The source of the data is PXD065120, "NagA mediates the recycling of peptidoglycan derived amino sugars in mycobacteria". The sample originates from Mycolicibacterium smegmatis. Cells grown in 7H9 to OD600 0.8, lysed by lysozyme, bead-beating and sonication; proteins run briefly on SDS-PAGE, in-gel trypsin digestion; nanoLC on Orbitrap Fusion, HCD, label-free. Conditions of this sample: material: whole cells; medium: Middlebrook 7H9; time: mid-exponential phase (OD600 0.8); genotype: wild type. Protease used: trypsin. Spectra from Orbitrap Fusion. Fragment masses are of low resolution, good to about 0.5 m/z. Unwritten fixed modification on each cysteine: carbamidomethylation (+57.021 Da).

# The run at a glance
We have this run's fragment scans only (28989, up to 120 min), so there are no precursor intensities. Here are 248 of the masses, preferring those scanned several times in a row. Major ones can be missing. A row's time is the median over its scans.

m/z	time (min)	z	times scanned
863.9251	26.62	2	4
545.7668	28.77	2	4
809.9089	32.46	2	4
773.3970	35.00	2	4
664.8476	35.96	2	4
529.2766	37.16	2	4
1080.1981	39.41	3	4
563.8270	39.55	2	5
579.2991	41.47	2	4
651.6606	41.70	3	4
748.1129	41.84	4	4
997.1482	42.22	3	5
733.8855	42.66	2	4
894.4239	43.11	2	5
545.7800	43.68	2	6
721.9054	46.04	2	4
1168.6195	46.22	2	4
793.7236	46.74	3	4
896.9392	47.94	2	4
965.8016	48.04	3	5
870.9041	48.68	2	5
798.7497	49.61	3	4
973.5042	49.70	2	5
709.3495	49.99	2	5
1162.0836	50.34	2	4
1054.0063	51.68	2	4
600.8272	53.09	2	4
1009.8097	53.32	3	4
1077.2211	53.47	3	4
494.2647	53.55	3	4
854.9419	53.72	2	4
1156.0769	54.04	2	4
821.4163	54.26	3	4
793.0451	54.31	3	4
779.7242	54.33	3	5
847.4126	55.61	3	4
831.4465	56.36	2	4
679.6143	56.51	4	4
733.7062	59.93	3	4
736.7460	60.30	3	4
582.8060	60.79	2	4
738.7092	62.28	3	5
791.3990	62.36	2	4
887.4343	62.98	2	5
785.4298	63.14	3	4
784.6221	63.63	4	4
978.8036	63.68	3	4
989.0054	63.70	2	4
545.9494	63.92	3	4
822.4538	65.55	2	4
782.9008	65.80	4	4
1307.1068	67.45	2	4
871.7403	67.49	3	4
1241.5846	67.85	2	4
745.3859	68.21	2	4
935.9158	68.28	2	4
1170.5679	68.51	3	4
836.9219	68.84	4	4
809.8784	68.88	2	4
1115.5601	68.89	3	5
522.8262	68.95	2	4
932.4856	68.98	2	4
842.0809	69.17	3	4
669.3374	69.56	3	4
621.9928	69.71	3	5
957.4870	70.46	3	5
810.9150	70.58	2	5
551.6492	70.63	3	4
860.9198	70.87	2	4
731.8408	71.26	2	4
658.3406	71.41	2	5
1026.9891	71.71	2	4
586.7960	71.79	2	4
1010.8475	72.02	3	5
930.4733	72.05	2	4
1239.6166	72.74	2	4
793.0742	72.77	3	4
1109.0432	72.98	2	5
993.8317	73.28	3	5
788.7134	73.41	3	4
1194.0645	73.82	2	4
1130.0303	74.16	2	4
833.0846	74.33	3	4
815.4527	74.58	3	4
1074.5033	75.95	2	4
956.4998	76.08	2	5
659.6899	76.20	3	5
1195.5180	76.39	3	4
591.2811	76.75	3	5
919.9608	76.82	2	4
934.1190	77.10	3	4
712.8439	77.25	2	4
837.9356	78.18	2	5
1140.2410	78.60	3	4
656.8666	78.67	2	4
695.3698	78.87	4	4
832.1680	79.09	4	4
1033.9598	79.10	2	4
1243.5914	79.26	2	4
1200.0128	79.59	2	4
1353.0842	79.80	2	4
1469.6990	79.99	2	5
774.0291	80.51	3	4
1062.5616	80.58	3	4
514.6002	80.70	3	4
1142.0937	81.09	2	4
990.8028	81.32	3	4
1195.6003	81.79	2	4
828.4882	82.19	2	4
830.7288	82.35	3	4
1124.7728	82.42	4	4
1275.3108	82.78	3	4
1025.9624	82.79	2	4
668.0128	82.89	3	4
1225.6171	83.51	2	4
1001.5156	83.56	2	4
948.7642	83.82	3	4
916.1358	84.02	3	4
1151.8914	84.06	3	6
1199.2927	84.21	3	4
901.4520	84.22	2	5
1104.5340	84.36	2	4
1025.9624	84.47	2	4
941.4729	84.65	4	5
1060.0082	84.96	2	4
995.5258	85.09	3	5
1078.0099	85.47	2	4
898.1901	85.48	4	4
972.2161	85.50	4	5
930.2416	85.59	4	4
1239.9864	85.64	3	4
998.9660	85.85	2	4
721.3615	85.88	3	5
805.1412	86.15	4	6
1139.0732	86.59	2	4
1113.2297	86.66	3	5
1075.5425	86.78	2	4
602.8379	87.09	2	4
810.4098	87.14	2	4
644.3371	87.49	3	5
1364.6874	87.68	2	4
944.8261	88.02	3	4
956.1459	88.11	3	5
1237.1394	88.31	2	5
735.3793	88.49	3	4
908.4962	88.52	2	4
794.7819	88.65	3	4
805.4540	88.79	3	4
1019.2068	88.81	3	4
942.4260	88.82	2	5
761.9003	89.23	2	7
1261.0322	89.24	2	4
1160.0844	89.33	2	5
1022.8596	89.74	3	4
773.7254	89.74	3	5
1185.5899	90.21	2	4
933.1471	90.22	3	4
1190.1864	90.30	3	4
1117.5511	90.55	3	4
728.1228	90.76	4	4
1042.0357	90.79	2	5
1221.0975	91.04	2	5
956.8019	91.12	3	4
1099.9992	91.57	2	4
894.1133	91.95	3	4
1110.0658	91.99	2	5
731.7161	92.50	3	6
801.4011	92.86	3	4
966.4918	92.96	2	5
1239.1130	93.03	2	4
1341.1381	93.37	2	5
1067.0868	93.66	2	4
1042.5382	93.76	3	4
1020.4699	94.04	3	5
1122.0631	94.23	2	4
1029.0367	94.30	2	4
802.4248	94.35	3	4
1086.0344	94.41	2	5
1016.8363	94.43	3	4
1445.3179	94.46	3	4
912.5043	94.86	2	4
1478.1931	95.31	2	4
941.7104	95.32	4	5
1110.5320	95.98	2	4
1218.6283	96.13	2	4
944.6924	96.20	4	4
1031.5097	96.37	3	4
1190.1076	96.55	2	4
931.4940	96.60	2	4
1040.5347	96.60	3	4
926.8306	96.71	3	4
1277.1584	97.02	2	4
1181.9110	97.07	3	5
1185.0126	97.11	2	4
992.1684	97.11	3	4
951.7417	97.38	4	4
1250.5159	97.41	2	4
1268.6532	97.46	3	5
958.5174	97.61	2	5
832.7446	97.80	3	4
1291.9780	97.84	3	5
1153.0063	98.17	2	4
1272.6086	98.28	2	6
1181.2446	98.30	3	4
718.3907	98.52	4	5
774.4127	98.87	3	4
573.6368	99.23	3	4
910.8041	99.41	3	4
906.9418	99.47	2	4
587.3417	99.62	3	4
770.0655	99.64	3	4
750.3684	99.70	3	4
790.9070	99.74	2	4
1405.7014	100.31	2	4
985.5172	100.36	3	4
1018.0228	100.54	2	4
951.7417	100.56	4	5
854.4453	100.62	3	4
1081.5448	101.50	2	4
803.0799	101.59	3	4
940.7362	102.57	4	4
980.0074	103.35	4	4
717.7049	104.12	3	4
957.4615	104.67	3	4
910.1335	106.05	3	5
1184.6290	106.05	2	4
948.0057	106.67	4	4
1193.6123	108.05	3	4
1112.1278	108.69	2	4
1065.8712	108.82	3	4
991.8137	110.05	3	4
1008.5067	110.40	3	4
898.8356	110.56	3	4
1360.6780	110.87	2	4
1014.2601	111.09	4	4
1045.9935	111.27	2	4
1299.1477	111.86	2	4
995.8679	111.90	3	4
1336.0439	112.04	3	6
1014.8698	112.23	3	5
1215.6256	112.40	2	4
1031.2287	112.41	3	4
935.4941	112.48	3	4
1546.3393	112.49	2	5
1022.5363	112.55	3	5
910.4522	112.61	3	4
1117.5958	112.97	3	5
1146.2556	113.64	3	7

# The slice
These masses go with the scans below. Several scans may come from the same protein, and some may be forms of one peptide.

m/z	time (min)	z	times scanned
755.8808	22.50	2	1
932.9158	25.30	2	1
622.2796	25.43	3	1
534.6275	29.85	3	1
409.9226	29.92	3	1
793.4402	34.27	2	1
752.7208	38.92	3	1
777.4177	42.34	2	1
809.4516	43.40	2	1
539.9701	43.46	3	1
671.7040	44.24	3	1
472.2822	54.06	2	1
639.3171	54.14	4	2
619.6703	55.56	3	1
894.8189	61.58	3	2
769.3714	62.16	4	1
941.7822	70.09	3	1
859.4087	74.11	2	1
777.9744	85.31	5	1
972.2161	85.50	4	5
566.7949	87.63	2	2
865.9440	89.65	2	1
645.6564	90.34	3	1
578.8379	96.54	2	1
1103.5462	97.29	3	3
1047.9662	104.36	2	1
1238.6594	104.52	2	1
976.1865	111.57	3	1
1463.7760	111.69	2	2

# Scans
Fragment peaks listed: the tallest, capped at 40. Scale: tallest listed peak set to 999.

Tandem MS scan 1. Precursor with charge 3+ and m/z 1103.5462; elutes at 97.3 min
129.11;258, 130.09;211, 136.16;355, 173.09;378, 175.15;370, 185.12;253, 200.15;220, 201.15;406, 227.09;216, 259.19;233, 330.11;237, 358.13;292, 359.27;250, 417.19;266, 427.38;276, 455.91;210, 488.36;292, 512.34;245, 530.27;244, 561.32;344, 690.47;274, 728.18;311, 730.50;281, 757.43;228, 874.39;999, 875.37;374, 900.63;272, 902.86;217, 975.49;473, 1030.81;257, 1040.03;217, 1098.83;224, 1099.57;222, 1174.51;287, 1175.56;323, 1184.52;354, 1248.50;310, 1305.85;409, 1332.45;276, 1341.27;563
Leading candidate: LSAEEVANGAGLRPGLLDELEAGATPTDDEAAR
ID confidence: very likely, 90%
Labelled peaks:
- a_2, 173.09
- y_1, 175.15
- b_2, 201.15
- y_9^2, 488.36
- b_5-18, 512.34
- b_5, 530.27
- y_5, 561.32
- y_8, 874.39
- y_8 M+1, 875.37
- y_9, 975.49
- y_21^2, 1098.83
- y_12, 1174.51
- y_23^2, 1184.52
- y_25^2, 1248.50

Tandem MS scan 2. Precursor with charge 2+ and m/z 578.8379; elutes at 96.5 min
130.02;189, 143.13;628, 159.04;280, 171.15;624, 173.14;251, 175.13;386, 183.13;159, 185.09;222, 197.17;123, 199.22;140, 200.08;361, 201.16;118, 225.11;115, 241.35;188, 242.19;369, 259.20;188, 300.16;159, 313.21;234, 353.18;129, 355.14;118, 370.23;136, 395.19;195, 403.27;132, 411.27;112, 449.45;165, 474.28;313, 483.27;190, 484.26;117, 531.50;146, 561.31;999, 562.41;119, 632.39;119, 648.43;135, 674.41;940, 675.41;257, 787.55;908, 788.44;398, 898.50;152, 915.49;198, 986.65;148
Leading candidate: GLAQLLSAIDR
ID confidence: near certain, 99%
Labelled peaks:
- a_2, 143.13
- b_2, 171.15
- y_1, 175.13
- b_3-17, 225.11
- b_3, 242.19
- b_4-17, 353.18
- b_4, 370.23
- y_3, 403.27
- y_8-18^2, 449.45
- y_4, 474.28
- b_5, 483.27
- y_5, 561.31
- y_5 M+1, 562.41
- y_6, 674.41
- y_6 M+1, 675.41
- y_7, 787.55
- y_7 M+1, 788.44
- y_8-17, 898.50
- y_8, 915.49
- y_9, 986.65

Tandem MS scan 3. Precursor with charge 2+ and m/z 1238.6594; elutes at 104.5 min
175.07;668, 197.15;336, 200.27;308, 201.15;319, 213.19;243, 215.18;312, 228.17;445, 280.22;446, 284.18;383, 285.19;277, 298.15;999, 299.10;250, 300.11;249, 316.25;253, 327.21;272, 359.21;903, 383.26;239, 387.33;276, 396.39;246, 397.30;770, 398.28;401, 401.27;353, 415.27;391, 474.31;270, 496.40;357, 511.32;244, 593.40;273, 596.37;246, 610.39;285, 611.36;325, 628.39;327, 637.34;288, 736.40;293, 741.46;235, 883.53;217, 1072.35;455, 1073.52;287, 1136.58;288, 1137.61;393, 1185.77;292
Leading candidate: ITTVVNIGIGGSDLGPVM(ox)VYDALR
ID confidence: near certain, 99%
Labelled peaks:
- y_1, 175.07
- b_2-18, 197.15
- b_2, 215.18
- b_3-18, 298.15
- b_3, 316.25
- y_3, 359.21
- a_4, 387.33
- b_4-18, 397.30
- b_4, 415.27
- y_4, 474.31
- b_5-18, 496.40
- b_6-18, 610.39
- b_6-17, 611.36
- b_6, 628.39
- y_5, 637.34
- y_6, 736.40
- b_7, 741.46
- y_7 or a_9, 883.53
- y_10, 1136.58

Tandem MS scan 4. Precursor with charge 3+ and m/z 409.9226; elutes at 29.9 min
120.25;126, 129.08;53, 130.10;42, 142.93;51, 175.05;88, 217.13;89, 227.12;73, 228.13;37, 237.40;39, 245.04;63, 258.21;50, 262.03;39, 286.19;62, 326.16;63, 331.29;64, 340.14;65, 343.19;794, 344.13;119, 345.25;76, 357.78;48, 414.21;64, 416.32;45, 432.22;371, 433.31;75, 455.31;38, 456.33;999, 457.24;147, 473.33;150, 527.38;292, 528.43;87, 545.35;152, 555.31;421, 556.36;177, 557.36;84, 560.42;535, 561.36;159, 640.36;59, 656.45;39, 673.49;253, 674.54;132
Leading candidate: RADIVLSGLRK
ID confidence: near certain, 99%
Labelled peaks:
- y_2-17, 286.19
- b_3, 343.19
- y_3, 416.32
- y_4-18, 455.31
- b_4, 456.33
- b_4 M+1, 457.24
- y_4, 473.33
- y_10-18^2 or a_5, 527.38
- b_5, 555.31
- b_5 M+1, 556.36
- y_5, 560.42
- y_5 M+1, 561.36
- y_6-17, 656.45
- y_6, 673.49
- y_6 M+1, 674.54

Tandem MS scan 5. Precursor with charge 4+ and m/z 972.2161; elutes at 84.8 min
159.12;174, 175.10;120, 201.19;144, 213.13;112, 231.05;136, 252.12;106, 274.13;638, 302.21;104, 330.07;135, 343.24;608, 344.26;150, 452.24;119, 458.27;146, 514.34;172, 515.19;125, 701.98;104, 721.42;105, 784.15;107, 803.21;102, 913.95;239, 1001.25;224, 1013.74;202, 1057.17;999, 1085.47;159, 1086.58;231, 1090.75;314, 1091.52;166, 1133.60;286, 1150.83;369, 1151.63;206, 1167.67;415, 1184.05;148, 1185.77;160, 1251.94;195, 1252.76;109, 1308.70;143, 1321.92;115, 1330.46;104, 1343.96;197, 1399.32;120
Leading candidate: SADITETPAWQALSDHHAEIGDRHLTELFADDPAR
ID confidence: near certain, 99%
Labelled peaks:
- y_1, 175.10
- b_3, 274.13
- y_3, 343.24
- y_4, 458.27
- y_18^2, 1013.74
- y_28^3, 1057.17
- y_29^3, 1090.75
- y_30^3, 1133.60
- y_20^2, 1150.83
- y_31^3, 1167.67
- y_22^2 or b_23^2, 1251.94
- y_24^2, 1343.96

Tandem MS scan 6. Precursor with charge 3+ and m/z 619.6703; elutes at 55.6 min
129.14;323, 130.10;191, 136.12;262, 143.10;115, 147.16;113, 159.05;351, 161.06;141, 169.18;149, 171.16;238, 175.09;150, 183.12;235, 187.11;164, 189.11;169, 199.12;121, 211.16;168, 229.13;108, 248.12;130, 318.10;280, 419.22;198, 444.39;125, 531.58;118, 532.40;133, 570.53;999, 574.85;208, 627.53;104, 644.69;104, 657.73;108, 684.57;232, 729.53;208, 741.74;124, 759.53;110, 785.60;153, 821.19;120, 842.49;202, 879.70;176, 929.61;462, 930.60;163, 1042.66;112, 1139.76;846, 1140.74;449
Leading candidate: VSTSDDLPISLERPVTK
ID confidence: near certain, 99%
Labelled peaks:
- y_1-18, 129.14
- y_1, 147.16
- a_2, 159.05
- b_2-18, 169.18
- b_2, 187.11
- y_2, 248.12
- y_4, 444.39
- y_10^2, 570.53
- y_12^2, 684.57
- y_6, 729.53
- y_14^2, 785.60
- y_7, 842.49
- y_16^2, 879.70
- y_8, 929.61
- y_8 M+1, 930.60
- y_9, 1042.66
- y_10, 1139.76
- y_10 M+1, 1140.74

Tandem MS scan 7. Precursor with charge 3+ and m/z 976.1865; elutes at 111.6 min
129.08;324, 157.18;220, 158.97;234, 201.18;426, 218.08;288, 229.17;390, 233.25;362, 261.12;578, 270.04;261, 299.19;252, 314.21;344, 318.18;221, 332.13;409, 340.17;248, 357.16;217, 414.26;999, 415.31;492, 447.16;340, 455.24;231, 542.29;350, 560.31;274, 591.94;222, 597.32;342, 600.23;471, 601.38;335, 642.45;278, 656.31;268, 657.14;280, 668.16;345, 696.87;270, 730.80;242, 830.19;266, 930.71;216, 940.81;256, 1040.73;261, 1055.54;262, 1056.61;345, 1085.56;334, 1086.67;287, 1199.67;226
Leading candidate: IFAVEPELAADTAESLALGSIVEWPVAK
ID confidence: very likely, 90%
Labelled peaks:
- y_1-18, 129.08
- W immonium, 158.97
- y_2, 218.08
- a_2, 233.25
- b_2, 261.12
- y_3-18, 299.19
- b_3-18, 314.21
- b_3, 332.13
- y_4, 414.26
- b_5-18, 542.29
- b_5, 560.31
- y_5, 600.23
- y_10, 1085.56
- y_10 M+1, 1086.67

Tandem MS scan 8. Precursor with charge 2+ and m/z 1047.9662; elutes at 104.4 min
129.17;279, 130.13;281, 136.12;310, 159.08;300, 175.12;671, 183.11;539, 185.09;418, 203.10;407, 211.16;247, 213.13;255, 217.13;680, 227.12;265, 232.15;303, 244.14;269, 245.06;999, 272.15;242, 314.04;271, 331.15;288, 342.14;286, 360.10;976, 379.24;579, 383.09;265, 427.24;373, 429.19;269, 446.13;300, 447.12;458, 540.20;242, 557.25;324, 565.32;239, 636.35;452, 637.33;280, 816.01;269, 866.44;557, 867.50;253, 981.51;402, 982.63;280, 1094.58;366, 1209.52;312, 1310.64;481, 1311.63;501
Leading candidate: DEDSQPITDLDTEAWFGR
ID confidence: near certain, 99%
Labelled peaks:
- W immonium, 159.08
- y_1, 175.12
- a_2, 217.13
- b_2-18, 227.12
- y_2, 232.15
- b_2, 245.06
- b_3-18, 342.14
- b_3, 360.10
- y_3, 379.24
- b_4-18, 429.19
- b_4, 447.12
- b_5-18, 557.25
- y_4, 565.32
- y_5, 636.35
- y_14-18^2, 816.01
- y_7, 866.44
- y_7 M+1, 867.50
- y_8, 981.51
- y_8 M+1, 982.63
- y_9, 1094.58
- y_10, 1209.52
- y_11, 1310.64

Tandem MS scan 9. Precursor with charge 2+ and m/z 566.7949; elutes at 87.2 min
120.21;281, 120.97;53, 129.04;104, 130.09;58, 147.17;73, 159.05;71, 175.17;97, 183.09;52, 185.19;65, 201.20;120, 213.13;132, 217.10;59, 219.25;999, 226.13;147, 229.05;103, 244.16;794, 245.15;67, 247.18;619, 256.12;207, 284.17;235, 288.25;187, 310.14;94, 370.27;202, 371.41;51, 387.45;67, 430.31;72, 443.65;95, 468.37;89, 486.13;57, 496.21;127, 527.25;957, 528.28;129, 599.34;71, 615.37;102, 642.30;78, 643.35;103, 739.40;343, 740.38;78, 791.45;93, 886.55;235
Leading candidate: VFFPDPWPK
ID confidence: near certain, 99%
Labelled peaks:
- F immonium, 120.21
- y_1-18, 129.04
- y_1, 147.17
- W immonium, 159.05
- a_2, 219.25
- y_2-18, 226.13
- b_2-18, 229.05
- y_2, 244.16
- b_2, 247.18
- y_6^2, 370.27
- y_3, 430.31
- y_7^2, 443.65
- y_4, 527.25
- y_4 M+1, 528.28
- y_5, 642.30
- y_6, 739.40
- y_6 M+1, 740.38
- y_7, 886.55

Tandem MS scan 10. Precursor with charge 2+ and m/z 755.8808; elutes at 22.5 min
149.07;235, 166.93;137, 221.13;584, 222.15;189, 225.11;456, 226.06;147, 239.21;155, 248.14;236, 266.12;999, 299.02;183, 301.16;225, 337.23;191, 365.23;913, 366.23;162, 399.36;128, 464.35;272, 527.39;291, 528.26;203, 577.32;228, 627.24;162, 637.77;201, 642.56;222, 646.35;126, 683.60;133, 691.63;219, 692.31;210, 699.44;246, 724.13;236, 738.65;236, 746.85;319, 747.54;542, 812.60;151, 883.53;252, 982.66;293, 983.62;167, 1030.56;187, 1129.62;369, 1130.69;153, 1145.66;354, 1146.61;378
Leading candidate: GAHVVLCGAGERER
ID confidence: very likely, 90%
Labelled peaks:
- b_3-18, 248.14
- b_3, 266.12
- a_4, 337.23
- b_4, 365.23
- b_4 M+1, 366.23
- b_5, 464.35
- b_6, 577.32
- y_5, 646.35
- y_6-18, 699.44
- precursor-18^2, 746.85
- y_9-17, 1030.56
- y_10, 1146.61

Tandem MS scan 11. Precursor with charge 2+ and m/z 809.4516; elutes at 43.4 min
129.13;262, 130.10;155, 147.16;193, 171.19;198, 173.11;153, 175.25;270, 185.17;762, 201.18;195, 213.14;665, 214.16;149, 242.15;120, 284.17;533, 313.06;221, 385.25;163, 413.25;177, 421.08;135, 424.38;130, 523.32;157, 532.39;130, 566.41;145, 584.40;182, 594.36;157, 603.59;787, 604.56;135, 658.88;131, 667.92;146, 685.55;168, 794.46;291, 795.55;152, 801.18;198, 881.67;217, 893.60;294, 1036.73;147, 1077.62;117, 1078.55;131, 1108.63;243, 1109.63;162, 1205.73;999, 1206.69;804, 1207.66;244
Leading candidate: LVAEPSGAVSLAGYRK
ID confidence: near certain, 99%
Labelled peaks:
- y_1-18, 129.13
- y_1, 147.16
- a_2, 185.17
- b_2, 213.14
- b_3, 284.17
- a_4, 385.25
- b_4, 413.25
- y_4, 523.32
- y_5, 594.36
- y_12^2, 603.59
- y_13-18^2, 658.88
- y_13^2, 667.92
- y_7, 794.46
- y_7 M+1, 795.55
- y_8, 893.60
- b_12-18, 1077.62
- y_11, 1108.63
- y_11 M+1, 1109.63
- y_12, 1205.73
- y_12 M+1, 1206.69

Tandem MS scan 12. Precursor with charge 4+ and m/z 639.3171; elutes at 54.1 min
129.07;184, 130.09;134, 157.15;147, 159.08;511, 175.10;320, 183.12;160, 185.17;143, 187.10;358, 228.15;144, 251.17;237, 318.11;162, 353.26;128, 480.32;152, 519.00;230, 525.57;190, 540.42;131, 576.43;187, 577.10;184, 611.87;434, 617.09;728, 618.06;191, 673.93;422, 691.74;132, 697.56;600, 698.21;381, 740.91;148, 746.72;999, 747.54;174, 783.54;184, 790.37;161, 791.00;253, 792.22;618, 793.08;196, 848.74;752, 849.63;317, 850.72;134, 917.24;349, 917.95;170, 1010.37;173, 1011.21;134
Leading candidate: DAMFAGEHINTSEDRAVLHTALR
ID confidence: very likely, 90%
Labelled peaks:
- y_1-18, 157.15
- a_2, 159.08
- y_1, 175.10
- b_2, 187.10
- b_3, 318.11
- y_9^2, 519.00
- y_10^2, 576.43
- y_16^3, 611.87
- y_18^3, 673.93
- y_19^3, 697.56
- y_20^3, 746.72
- y_21^3, 790.37
- y_14^2, 792.22
- y_15^2, 848.74
- y_16^2, 917.24
- y_18^2, 1010.37

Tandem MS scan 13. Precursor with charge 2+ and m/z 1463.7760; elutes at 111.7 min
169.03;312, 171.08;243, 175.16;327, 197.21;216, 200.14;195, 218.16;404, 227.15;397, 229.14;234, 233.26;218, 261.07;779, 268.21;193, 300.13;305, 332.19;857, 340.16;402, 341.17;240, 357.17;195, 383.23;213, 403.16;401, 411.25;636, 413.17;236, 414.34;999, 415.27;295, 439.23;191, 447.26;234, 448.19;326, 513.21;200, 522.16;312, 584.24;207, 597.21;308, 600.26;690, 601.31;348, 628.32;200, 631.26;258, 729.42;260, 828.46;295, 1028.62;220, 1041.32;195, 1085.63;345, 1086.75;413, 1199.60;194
The same neutral mass as scan 7, in a different charge state and at about the same time. Recurring here: scan 7's b_2, b_3, y_2, y_4, y_5 and y_10.
Leading candidate: IFAVEPELAADTAESLALGSIVEWPVAK
ID confidence: very likely, 90%
Labelled peaks:
- y_2-18, 200.14
- y_2, 218.16
- a_2, 233.26
- b_2, 261.07
- b_3, 332.19
- b_4-18, 413.17
- y_4, 414.34
- y_4 M+1, 415.27
- y_5, 600.26
- y_5 M+1, 601.31
- y_6, 729.42
- y_7, 828.46
- y_9, 1028.62
- y_10, 1085.63

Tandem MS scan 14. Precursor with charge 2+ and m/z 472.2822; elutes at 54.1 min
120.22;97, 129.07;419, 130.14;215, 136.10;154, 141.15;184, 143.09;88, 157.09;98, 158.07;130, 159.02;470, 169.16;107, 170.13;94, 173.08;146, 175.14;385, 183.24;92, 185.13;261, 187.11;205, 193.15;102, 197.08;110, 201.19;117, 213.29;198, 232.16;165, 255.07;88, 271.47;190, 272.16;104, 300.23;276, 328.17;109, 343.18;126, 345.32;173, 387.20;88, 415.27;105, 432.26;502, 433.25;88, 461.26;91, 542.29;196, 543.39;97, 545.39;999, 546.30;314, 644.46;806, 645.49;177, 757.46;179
Leading candidate: ADIVLSGLR
ID confidence: near certain, 99%
Labelled peaks:
- y_1-18, 157.09
- a_2, 159.02
- b_2-18, 169.16
- y_1, 175.14
- b_2, 187.11
- a_3, 272.16
- b_3, 300.23
- y_3, 345.32
- y_4-17, 415.27
- y_4, 432.26
- y_4 M+1, 433.25
- y_5, 545.39
- y_5 M+1, 546.30
- y_6, 644.46
- y_6 M+1, 645.49
- y_7, 757.46

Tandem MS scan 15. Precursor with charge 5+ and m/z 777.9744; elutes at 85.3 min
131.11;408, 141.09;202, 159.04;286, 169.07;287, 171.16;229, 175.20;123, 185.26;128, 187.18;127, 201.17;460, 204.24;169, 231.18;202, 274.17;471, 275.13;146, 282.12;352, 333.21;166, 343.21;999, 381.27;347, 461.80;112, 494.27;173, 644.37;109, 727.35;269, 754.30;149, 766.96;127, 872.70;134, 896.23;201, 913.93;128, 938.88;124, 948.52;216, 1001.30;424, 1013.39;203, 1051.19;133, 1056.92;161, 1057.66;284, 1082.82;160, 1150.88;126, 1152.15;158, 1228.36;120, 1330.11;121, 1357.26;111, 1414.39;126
The same neutral mass as scan 5, at another charge and at about the same time. The peaks in common include scan 5's b_3, y_1, y_3, y_18^2, y_20^2 and y_28^3.
Leading candidate: SADITETPAWQALSDHHAEIGDRHLTELFADDPAR
ID confidence: very likely, 90%
Labelled peaks:
- a_2, 131.11
- b_2-18, 141.09
- y_1, 175.20
- b_3, 274.17
- y_3, 343.21
- y_6, 644.37
- y_23^3, 872.70
- y_24^3, 896.23
- y_25^3, 938.88
- y_26^3, 1001.30
- y_18^2, 1013.39
- y_28^3, 1056.92
- y_20^2, 1150.88

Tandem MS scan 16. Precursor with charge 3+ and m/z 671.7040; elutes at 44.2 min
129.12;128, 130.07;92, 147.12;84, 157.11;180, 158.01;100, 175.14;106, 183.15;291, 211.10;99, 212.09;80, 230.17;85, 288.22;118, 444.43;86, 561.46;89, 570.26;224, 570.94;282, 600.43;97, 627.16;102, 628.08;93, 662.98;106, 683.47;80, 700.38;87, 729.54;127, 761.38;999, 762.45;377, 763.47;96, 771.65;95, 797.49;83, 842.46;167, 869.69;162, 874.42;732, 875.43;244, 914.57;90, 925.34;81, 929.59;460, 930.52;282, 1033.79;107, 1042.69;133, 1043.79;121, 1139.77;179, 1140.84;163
Relative to scan 6, the neutral mass is about 156.10 Da heavier. The peaks in common include scan 6's y_1, y_6, y_7, y_8, y_9, y_10 and y_10^2. Moved by the same mass: scan 6's y_4 to 600.43 (y_5 here).
Leading candidate: RVSTSDDLPISLERPVTK
ID confidence: near certain, 99%
Labelled peaks:
- a_1 or y_1-18, 129.12
- y_1, 147.12
- y_2-18, 230.17
- y_4 or b_4, 444.43
- y_10-18^2, 561.46
- y_10^2, 570.26
- y_5, 600.43
- y_11^2, 627.16
- y_6, 729.54
- b_7, 761.38
- b_7 M+1, 762.45
- y_7, 842.46
- b_8, 874.42
- b_8 M+1, 875.43
- y_8, 929.59
- y_8 M+1, 930.52
- y_9, 1042.69
- y_10, 1139.77
- y_10 M+1, 1140.84

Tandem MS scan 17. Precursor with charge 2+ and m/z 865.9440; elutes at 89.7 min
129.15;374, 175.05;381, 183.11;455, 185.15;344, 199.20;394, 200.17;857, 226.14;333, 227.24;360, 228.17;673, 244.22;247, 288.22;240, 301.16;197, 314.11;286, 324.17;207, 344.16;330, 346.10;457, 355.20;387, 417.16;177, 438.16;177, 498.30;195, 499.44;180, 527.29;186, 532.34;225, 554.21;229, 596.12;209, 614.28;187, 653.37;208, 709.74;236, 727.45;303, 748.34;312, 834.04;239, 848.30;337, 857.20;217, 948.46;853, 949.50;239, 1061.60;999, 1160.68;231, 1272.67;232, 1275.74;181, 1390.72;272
Leading candidate: QVIDDVITVSEDEIR
ID confidence: near certain, 99%
Labelled peaks:
- y_1, 175.05
- a_2, 200.17
- b_2, 228.17
- y_2, 288.22
- b_3-17, 324.17
- y_3, 417.16
- b_4-18, 438.16
- y_4, 532.34
- b_5-17, 554.21
- b_6-17, 653.37
- y_6, 748.34
- precursor-18^2, 857.20
- y_8, 948.46
- y_8 M+1, 949.50
- y_9, 1061.60
- y_10, 1160.68
- y_11, 1275.74
- y_12, 1390.72

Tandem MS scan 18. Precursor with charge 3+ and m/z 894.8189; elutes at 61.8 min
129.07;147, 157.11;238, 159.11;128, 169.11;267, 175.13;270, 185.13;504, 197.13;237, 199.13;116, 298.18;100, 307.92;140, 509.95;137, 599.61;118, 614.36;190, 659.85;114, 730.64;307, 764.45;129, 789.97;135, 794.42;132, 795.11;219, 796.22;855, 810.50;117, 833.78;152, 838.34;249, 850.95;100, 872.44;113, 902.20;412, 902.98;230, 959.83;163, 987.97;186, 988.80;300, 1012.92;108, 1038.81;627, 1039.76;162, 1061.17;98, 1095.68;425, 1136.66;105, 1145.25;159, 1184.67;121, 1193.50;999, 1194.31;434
Leading candidate: ALLPVLTGDKSPAAQSDTSTDALVRR
ID confidence: very likely, 90%
Labelled peaks:
- a_2 or y_1-18, 157.11
- y_1, 175.13
- b_2, 185.13
- b_3, 298.18
- y_5^2, 307.92
- y_9^2, 509.95
- y_5, 614.36
- y_21^3, 730.64
- y_15^2, 794.42
- y_23^3, 796.22
- y_24^3, 833.78
- y_16^2, 838.34
- y_17^2, 902.20
- y_18^2, 959.83
- y_19^2, 987.97
- y_20^2, 1038.81
- b_11, 1095.68
- y_23^2, 1193.50

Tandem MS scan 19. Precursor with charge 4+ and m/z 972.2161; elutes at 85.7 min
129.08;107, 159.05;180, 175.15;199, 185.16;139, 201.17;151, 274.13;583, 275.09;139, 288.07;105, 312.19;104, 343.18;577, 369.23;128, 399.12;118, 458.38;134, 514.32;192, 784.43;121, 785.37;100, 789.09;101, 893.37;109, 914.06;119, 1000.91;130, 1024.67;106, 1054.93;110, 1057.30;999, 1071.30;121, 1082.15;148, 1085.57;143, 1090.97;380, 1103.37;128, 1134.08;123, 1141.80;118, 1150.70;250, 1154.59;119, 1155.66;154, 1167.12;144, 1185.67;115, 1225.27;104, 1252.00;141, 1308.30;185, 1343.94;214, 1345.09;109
The same precursor as scan 5. The peaks in common include that scan's b_3, y_1, y_3, y_4, y_20^2, y_24^2, y_28^3 and y_29^3.
Leading candidate: SADITETPAWQALSDHHAEIGDRHLTELFADDPAR
ID confidence: near certain, 99%
Labelled peaks:
- y_1, 175.15
- b_3, 274.13
- y_3, 343.18
- b_4-18, 369.23
- y_4, 458.38
- y_26^3, 1000.91
- y_27^3, 1024.67
- y_28^3, 1057.30
- y_19^2, 1082.15
- y_29^3, 1090.97
- y_20-18^2, 1141.80
- y_20^2, 1150.70
- y_22^2 or b_23^2, 1252.00
- y_23^2, 1308.30
- y_24^2, 1343.94

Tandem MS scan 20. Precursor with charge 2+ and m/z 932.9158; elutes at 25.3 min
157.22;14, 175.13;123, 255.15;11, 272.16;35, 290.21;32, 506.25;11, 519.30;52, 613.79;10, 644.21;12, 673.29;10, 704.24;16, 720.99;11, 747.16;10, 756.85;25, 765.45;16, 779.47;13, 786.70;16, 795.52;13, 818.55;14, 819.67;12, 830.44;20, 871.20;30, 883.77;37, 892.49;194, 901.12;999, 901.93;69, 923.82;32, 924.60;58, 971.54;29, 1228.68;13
Leading candidate: RDAM(ox)FAGEHINTSEDR
ID confidence: near certain, 99%
Labelled peaks:
- y_1, 175.13
- b_2-17, 255.15
- y_2, 290.21
- y_4, 506.25
- precursor-18^2, 923.82
- y_8, 971.54

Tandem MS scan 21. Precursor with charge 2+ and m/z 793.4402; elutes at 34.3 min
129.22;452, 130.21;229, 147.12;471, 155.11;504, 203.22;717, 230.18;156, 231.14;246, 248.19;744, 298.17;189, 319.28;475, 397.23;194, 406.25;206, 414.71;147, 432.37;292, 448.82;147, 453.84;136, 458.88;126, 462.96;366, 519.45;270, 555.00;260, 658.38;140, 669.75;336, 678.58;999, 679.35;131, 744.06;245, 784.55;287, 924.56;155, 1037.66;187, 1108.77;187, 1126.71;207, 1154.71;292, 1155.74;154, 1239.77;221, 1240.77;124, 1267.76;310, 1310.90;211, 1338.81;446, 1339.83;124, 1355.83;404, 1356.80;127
Leading candidate: VMPGNRPTTSILATK
ID confidence: very likely, 90%
Labelled peaks:
- y_1-18, 129.22
- y_1, 147.12
- a_2, 203.22
- y_2-18, 230.18
- b_2, 231.14
- y_2, 248.19
- y_3, 319.28
- y_4, 432.37
- y_13^2, 678.58
- y_14^2, 744.06
- precursor-18^2, 784.55
- a_11, 1126.71
- b_11, 1154.71
- b_11 M+1, 1155.74
- a_12, 1239.77
- b_12, 1267.76
- b_13, 1338.81
- b_13 M+1, 1339.83
- y_13, 1355.83
- y_13 M+1, 1356.80

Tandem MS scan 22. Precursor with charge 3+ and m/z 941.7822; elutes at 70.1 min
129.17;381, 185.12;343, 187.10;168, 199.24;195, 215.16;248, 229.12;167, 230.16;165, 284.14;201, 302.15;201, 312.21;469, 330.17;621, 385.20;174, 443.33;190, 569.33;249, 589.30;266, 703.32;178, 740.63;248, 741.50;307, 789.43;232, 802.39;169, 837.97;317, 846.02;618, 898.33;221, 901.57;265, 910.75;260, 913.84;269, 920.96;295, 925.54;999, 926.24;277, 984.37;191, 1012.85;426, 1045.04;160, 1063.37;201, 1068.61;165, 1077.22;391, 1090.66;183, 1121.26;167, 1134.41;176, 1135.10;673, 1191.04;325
Leading candidate: IDTLLDEGFEPIPSDRPDEDSPTHK
ID confidence: near certain, 99%
Labelled peaks:
- y_1-18, 129.17
- b_2, 229.12
- y_2, 284.14
- a_3, 302.15
- b_3-18, 312.21
- b_3, 330.17
- y_3, 385.20
- b_4, 443.33
- y_5, 569.33
- y_13^2, 740.63
- y_15^2, 846.02
- y_16-18^2, 901.57
- y_16^2, 910.75
- y_17^2, 984.37
- y_18^2, 1012.85
- y_19^2, 1077.22
- y_20^2, 1134.41
- y_21^2, 1191.04

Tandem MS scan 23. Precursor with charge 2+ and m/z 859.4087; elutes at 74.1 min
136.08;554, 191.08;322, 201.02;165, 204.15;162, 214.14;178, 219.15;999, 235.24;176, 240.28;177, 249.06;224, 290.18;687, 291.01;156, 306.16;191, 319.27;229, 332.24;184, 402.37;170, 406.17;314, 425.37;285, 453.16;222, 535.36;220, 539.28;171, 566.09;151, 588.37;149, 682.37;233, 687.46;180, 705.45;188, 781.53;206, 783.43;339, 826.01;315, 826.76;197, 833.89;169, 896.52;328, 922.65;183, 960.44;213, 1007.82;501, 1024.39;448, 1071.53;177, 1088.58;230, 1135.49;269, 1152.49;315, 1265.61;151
Leading candidate: FAAYLQQLTM(ox)ESN(deam)GK
ID confidence: near certain, 98%
Labelled peaks:
- Y immonium, 136.08
- a_2, 191.08
- b_2-18, 201.02
- y_2, 204.15
- b_2, 219.15
- b_3, 290.18
- y_3, 319.27
- y_4, 406.17
- a_4, 425.37
- b_4, 453.16
- y_5, 535.36
- b_5, 566.09
- y_6, 682.37
- y_7, 783.43
- y_8, 896.52
- y_9, 1024.39
- y_10-17, 1135.49
- y_10, 1152.49
- y_11, 1265.61

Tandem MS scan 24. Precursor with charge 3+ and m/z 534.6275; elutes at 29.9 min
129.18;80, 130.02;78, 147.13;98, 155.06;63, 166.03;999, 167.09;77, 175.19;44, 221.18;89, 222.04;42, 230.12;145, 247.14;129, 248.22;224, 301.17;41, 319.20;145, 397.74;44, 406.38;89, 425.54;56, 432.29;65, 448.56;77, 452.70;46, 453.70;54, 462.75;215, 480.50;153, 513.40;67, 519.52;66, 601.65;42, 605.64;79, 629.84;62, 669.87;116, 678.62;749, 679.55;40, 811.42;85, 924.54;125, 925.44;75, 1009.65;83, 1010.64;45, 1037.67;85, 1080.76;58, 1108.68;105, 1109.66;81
Compared with scan 21, the neutral mass is about 15.99 Da heavier. Shared peaks include scan 21's y_1, y_2, y_3, y_4 and y_13^2. Moved by the same mass: scan 21's b_2 to 247.14.
Leading candidate: VM(ox)PGNRPTTSILATK
ID confidence: near certain, 99%
Labelled peaks:
- y_1-18, 129.18
- y_1, 147.13
- y_2-18 or b_2-17, 230.12
- b_2, 247.14
- y_2, 248.22
- y_3-18, 301.17
- y_3, 319.20
- y_4, 432.29
- y_13^3, 452.70
- y_11^2, 601.65
- y_12^2, 629.84
- y_13^2, 678.62

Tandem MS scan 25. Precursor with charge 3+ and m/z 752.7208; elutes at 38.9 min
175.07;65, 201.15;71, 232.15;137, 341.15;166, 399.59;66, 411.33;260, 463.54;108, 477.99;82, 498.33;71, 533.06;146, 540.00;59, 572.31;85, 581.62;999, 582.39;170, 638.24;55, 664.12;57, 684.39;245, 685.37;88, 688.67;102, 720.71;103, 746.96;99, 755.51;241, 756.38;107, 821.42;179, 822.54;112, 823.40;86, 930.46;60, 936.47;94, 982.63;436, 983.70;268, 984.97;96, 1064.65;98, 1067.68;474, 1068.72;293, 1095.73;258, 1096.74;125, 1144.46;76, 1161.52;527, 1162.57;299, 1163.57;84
Leading candidate: IRETIAALGGLPGADHGEHEGR
ID confidence: near certain, 99%
Labelled peaks:
- y_1, 175.07
- y_2, 232.15
- y_7^2, 411.33
- b_9^2, 463.54
- y_4, 498.33
- y_10^2, 533.06
- y_11-18^2, 572.31
- y_11^2, 581.62
- y_12^2, 638.24
- y_6, 684.39
- y_6 M+1, 685.37
- precursor-18^3, 746.96
- b_7, 755.51
- b_7 M+1, 756.38
- y_7, 821.42
- y_8, 936.47
- b_10, 982.63
- b_10 M+1, 983.70
- y_10, 1064.65
- a_11, 1067.68
- b_11, 1095.73
- b_11 M+1, 1096.74
- y_11-17, 1144.46
- y_11, 1161.52
- y_11 M+1, 1162.57

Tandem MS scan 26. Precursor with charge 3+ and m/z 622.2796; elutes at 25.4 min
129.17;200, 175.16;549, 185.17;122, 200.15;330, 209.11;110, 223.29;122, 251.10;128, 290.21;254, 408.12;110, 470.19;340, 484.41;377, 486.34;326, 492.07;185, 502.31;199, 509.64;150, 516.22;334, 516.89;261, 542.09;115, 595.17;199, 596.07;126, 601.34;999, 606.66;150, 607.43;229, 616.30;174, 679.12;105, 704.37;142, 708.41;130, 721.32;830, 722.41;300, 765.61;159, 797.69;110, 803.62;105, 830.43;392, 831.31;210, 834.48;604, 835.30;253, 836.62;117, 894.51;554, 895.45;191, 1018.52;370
Leading candidate: RDAM(ox)FAGEHINTSEDR
ID confidence: near certain, 99%
Labelled peaks:
- a_1, 129.17
- y_1, 175.16
- y_2, 290.21
- y_8^2, 486.34
- b_9^2, 516.22
- y_5, 607.43
- y_6-17, 704.37
- b_6, 708.41
- y_6, 721.32
- y_6 M+1, 722.41
- b_7, 765.61
- y_14^2, 797.69
- y_7, 834.48
- y_7 M+1, 835.30
- b_8, 894.51
- b_8 M+1, 895.45

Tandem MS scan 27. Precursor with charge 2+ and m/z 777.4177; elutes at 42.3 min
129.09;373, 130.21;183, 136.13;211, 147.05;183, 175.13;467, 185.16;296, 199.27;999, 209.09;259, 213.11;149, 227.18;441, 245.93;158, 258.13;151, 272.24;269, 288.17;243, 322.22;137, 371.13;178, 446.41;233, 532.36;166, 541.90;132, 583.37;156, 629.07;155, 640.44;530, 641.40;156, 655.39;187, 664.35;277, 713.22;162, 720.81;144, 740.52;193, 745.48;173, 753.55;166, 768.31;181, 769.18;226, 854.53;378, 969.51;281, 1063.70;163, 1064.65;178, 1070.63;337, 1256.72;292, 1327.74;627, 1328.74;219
Leading candidate: LIAGETDTIGHLSAR
ID confidence: near certain, 99%
Labelled peaks:
- y_1, 175.13
- a_2, 199.27
- b_2-18, 209.09
- b_2, 227.18
- y_4, 446.41
- y_5, 583.37
- y_12^2, 629.07
- y_6, 640.44
- y_6 M+1, 641.40
- y_13^2, 664.35
- y_7, 753.55
- precursor-18^2, 768.31
- y_8, 854.53
- y_9, 969.51
- y_10, 1070.63
- y_12, 1256.72
- y_13, 1327.74
- y_13 M+1, 1328.74

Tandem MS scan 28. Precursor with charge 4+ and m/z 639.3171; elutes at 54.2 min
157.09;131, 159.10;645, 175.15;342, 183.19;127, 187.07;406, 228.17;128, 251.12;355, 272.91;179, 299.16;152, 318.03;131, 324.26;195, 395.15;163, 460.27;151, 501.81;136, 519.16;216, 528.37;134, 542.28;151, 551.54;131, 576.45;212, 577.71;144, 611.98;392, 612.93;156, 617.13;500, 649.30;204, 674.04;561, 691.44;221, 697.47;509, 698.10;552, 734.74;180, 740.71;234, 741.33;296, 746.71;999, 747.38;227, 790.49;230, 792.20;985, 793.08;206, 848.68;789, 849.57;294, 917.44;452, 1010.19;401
The same precursor as scan 12 and at about the same time. Recurring here: scan 12's y_14^2, y_15^2, y_16^2, y_16^3, y_18^2, y_18^3, y_19^3 and y_20^3.
Leading candidate: DAMFAGEHINTSEDRAVLHTALR
ID confidence: near certain, 99%
Labelled peaks:
- y_1-18, 157.09
- a_2, 159.10
- y_1, 175.15
- b_2, 187.07
- y_5^2, 299.16
- b_3, 318.03
- y_4, 460.27
- y_9^2 or b_5-17, 519.16
- y_14^3, 528.37
- y_10^2, 576.45
- y_16^3, 611.98
- y_18^3, 674.04
- y_19^3, 697.47
- y_13^2, 734.74
- y_20^3, 746.71
- y_14^2, 792.20
- y_15^2, 848.68
- y_16^2, 917.44
- y_18^2, 1010.19

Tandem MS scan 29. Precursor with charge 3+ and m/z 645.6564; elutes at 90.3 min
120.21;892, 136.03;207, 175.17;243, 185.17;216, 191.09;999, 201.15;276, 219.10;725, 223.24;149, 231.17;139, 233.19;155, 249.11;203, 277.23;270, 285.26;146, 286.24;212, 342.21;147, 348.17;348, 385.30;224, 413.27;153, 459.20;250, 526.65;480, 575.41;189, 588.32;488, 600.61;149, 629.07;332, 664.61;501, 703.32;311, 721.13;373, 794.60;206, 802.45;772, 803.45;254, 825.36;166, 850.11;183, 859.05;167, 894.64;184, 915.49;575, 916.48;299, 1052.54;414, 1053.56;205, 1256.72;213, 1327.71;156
Leading candidate: FAEFLAGFHIVDEHFR
ID confidence: near certain, 99%
Labelled peaks:
- F immonium, 120.21
- y_1, 175.17
- a_2, 191.09
- b_2-18, 201.15
- b_2, 219.10
- b_3, 348.17
- y_3, 459.20
- y_8^2, 526.65
- y_4, 588.32
- y_9^2, 600.61
- y_10^2, 629.07
- y_11^2, 664.61
- y_5, 703.32
- y_12^2, 721.13
- y_13^2, 794.60
- y_6, 802.45
- y_6 M+1, 803.45
- y_14-18^2, 850.11
- y_14^2, 859.05
- y_15^2, 894.64
- y_7, 915.49
- y_7 M+1, 916.48
- y_8, 1052.54
- y_8 M+1, 1053.56
- y_10, 1256.72
- y_11, 1327.71

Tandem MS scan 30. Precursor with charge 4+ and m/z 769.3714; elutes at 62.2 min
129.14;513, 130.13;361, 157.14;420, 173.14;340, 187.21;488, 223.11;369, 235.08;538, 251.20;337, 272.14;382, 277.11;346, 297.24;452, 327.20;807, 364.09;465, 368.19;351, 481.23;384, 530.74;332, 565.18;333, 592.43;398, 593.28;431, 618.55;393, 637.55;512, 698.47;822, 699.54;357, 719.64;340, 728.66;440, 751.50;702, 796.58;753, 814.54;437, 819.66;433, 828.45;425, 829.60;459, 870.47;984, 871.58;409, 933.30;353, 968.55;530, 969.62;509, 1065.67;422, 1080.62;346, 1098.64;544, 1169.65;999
Leading candidate: EGGVLHAATDHM(ox)GYAEHIAEVGDAEPLLR
ID confidence: very likely, 90%
Labelled peaks:
- y_1-18, 157.14
- b_2, 187.21
- b_6^2, 297.24
- b_6, 593.28
- b_12^2, 618.55
- y_6, 698.47
- y_6 M+1, 699.54
- b_14^2, 728.66
- b_16^2 or y_23^3, 828.45
- y_8, 870.47
- y_8 M+1, 871.58
- y_9, 969.62
- y_10, 1098.64
- y_11, 1169.65

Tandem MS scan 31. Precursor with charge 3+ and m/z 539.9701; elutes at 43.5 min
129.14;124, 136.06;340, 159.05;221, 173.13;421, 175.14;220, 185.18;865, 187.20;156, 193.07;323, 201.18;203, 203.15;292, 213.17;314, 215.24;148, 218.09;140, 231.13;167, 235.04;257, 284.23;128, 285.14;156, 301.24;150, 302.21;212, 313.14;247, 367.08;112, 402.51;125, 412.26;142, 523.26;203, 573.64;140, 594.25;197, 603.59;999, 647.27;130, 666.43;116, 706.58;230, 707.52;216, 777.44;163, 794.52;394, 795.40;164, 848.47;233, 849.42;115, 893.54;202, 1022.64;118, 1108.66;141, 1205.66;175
The same neutral mass as scan 11, at another charge and at about the same time. Shared peaks include that scan's b_3, y_4, y_5, y_7, y_8, y_11, y_12 and y_12^2.
Leading candidate: LVAEPSGAVSLAGYRK
ID confidence: near certain, 99%
Labelled peaks:
- y_1-18, 129.14
- Y immonium, 136.06
- a_2, 185.18
- b_2, 213.17
- b_3, 284.23
- y_2-18, 285.14
- y_4, 523.26
- y_5, 594.25
- y_12^2, 603.59
- y_7-17, 777.44
- y_7, 794.52
- y_7 M+1, 795.40
- y_8, 893.54
- y_11, 1108.66
- y_12, 1205.66

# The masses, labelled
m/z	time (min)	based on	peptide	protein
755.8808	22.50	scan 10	GAHVVLCGAGERER	threonine ammonia-lyase (A0QY48)
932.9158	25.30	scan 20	RDAM(ox)FAGEHINTSEDR	pgi
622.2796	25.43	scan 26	RDAM(ox)FAGEHINTSEDR	pgi
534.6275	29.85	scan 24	VM(ox)PGNRPTTSILATK	pgi
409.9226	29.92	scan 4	RADIVLSGLRK	FHA domain containing protein (I7FGU0)
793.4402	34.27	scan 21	VMPGNRPTTSILATK	pgi
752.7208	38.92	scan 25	IRETIAALGGLPGADHGEHEGR	FHA domain containing protein (I7FGU0)
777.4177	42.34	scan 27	LIAGETDTIGHLSAR	xseA
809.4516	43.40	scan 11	LVAEPSGAVSLAGYRK	threonine ammonia-lyase (A0QY48)
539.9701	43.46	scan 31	LVAEPSGAVSLAGYRK	threonine ammonia-lyase (A0QY48)
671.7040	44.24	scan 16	RVSTSDDLPISLERPVTK	trmB
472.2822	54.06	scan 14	ADIVLSGLR	FHA domain containing protein (I7FGU0)
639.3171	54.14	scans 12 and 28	DAMFAGEHINTSEDRAVLHTALR	pgi
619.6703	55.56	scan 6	VSTSDDLPISLERPVTK	trmB
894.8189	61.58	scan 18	ALLPVLTGDKSPAAQSDTSTDALVRR	pgi
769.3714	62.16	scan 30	EGGVLHAATDHM(ox)GYAEHIAEVGDAEPLLR	trmB
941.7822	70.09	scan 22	IDTLLDEGFEPIPSDRPDEDSPTHK	Uncharacterized protein (I7F5F2)
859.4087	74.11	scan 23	FAAYLQQLTM(ox)ESN(deam)GK	pgi
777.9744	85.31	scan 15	SADITETPAWQALSDHHAEIGDRHLTELFADDPAR	pgi
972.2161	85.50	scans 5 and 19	SADITETPAWQALSDHHAEIGDRHLTELFADDPAR	pgi
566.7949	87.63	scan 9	VFFPDPWPK	trmB
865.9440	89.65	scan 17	QVIDDVITVSEDEIR	threonine ammonia-lyase (A0QY48)
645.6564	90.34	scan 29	FAEFLAGFHIVDEHFR	pgi
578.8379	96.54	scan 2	GLAQLLSAIDR	trmB
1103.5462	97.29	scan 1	LSAEEVANGAGLRPGLLDELEAGATPTDDEAAR	FHA domain containing protein (I7FGU0)
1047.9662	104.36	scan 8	DEDSQPITDLDTEAWFGR	trmB
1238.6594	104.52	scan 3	ITTVVNIGIGGSDLGPVM(ox)VYDALR	pgi
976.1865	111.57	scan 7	IFAVEPELAADTAESLALGSIVEWPVAK	threonine ammonia-lyase (A0QY48)
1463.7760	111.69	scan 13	IFAVEPELAADTAESLALGSIVEWPVAK	threonine ammonia-lyase (A0QY48)

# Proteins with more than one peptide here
- Scans 1, 4, 14 and 25: 4 peptides of FHA domain containing protein (MSMEI_1595, I7FGU0). These scans cover residues 43-53 and 110-164 of its 199 residues.
- Scans 2, 6, 8, 9, 16 and 30: 6 peptides of tRNA (guanine-N(7)-)-methyltransferase (trmB, I7G1F8). These scans cover residues 67-84, 121-131, 162-170 and 193-239 of its 259 residues.
- Scans 3, 5, 12, 15, 18, 19, 20, 21, 23, 24, 26, 28 and 29: 8 peptides of Glucose-6-phosphate isomerase (pgi, A0R3N9). These scans cover residues 2-36, 77-100, 145-168, 288-303, 343-357, 458-472 and 515-540 of its 549 residues.
- Scans 7, 10, 11, 13, 17 and 31: 4 peptides of threonine ammonia-lyase (MSMEG_3532, A0QY48). These scans cover residues 114-127, 196-223, 246-260 and 272-287 of its 316 residues.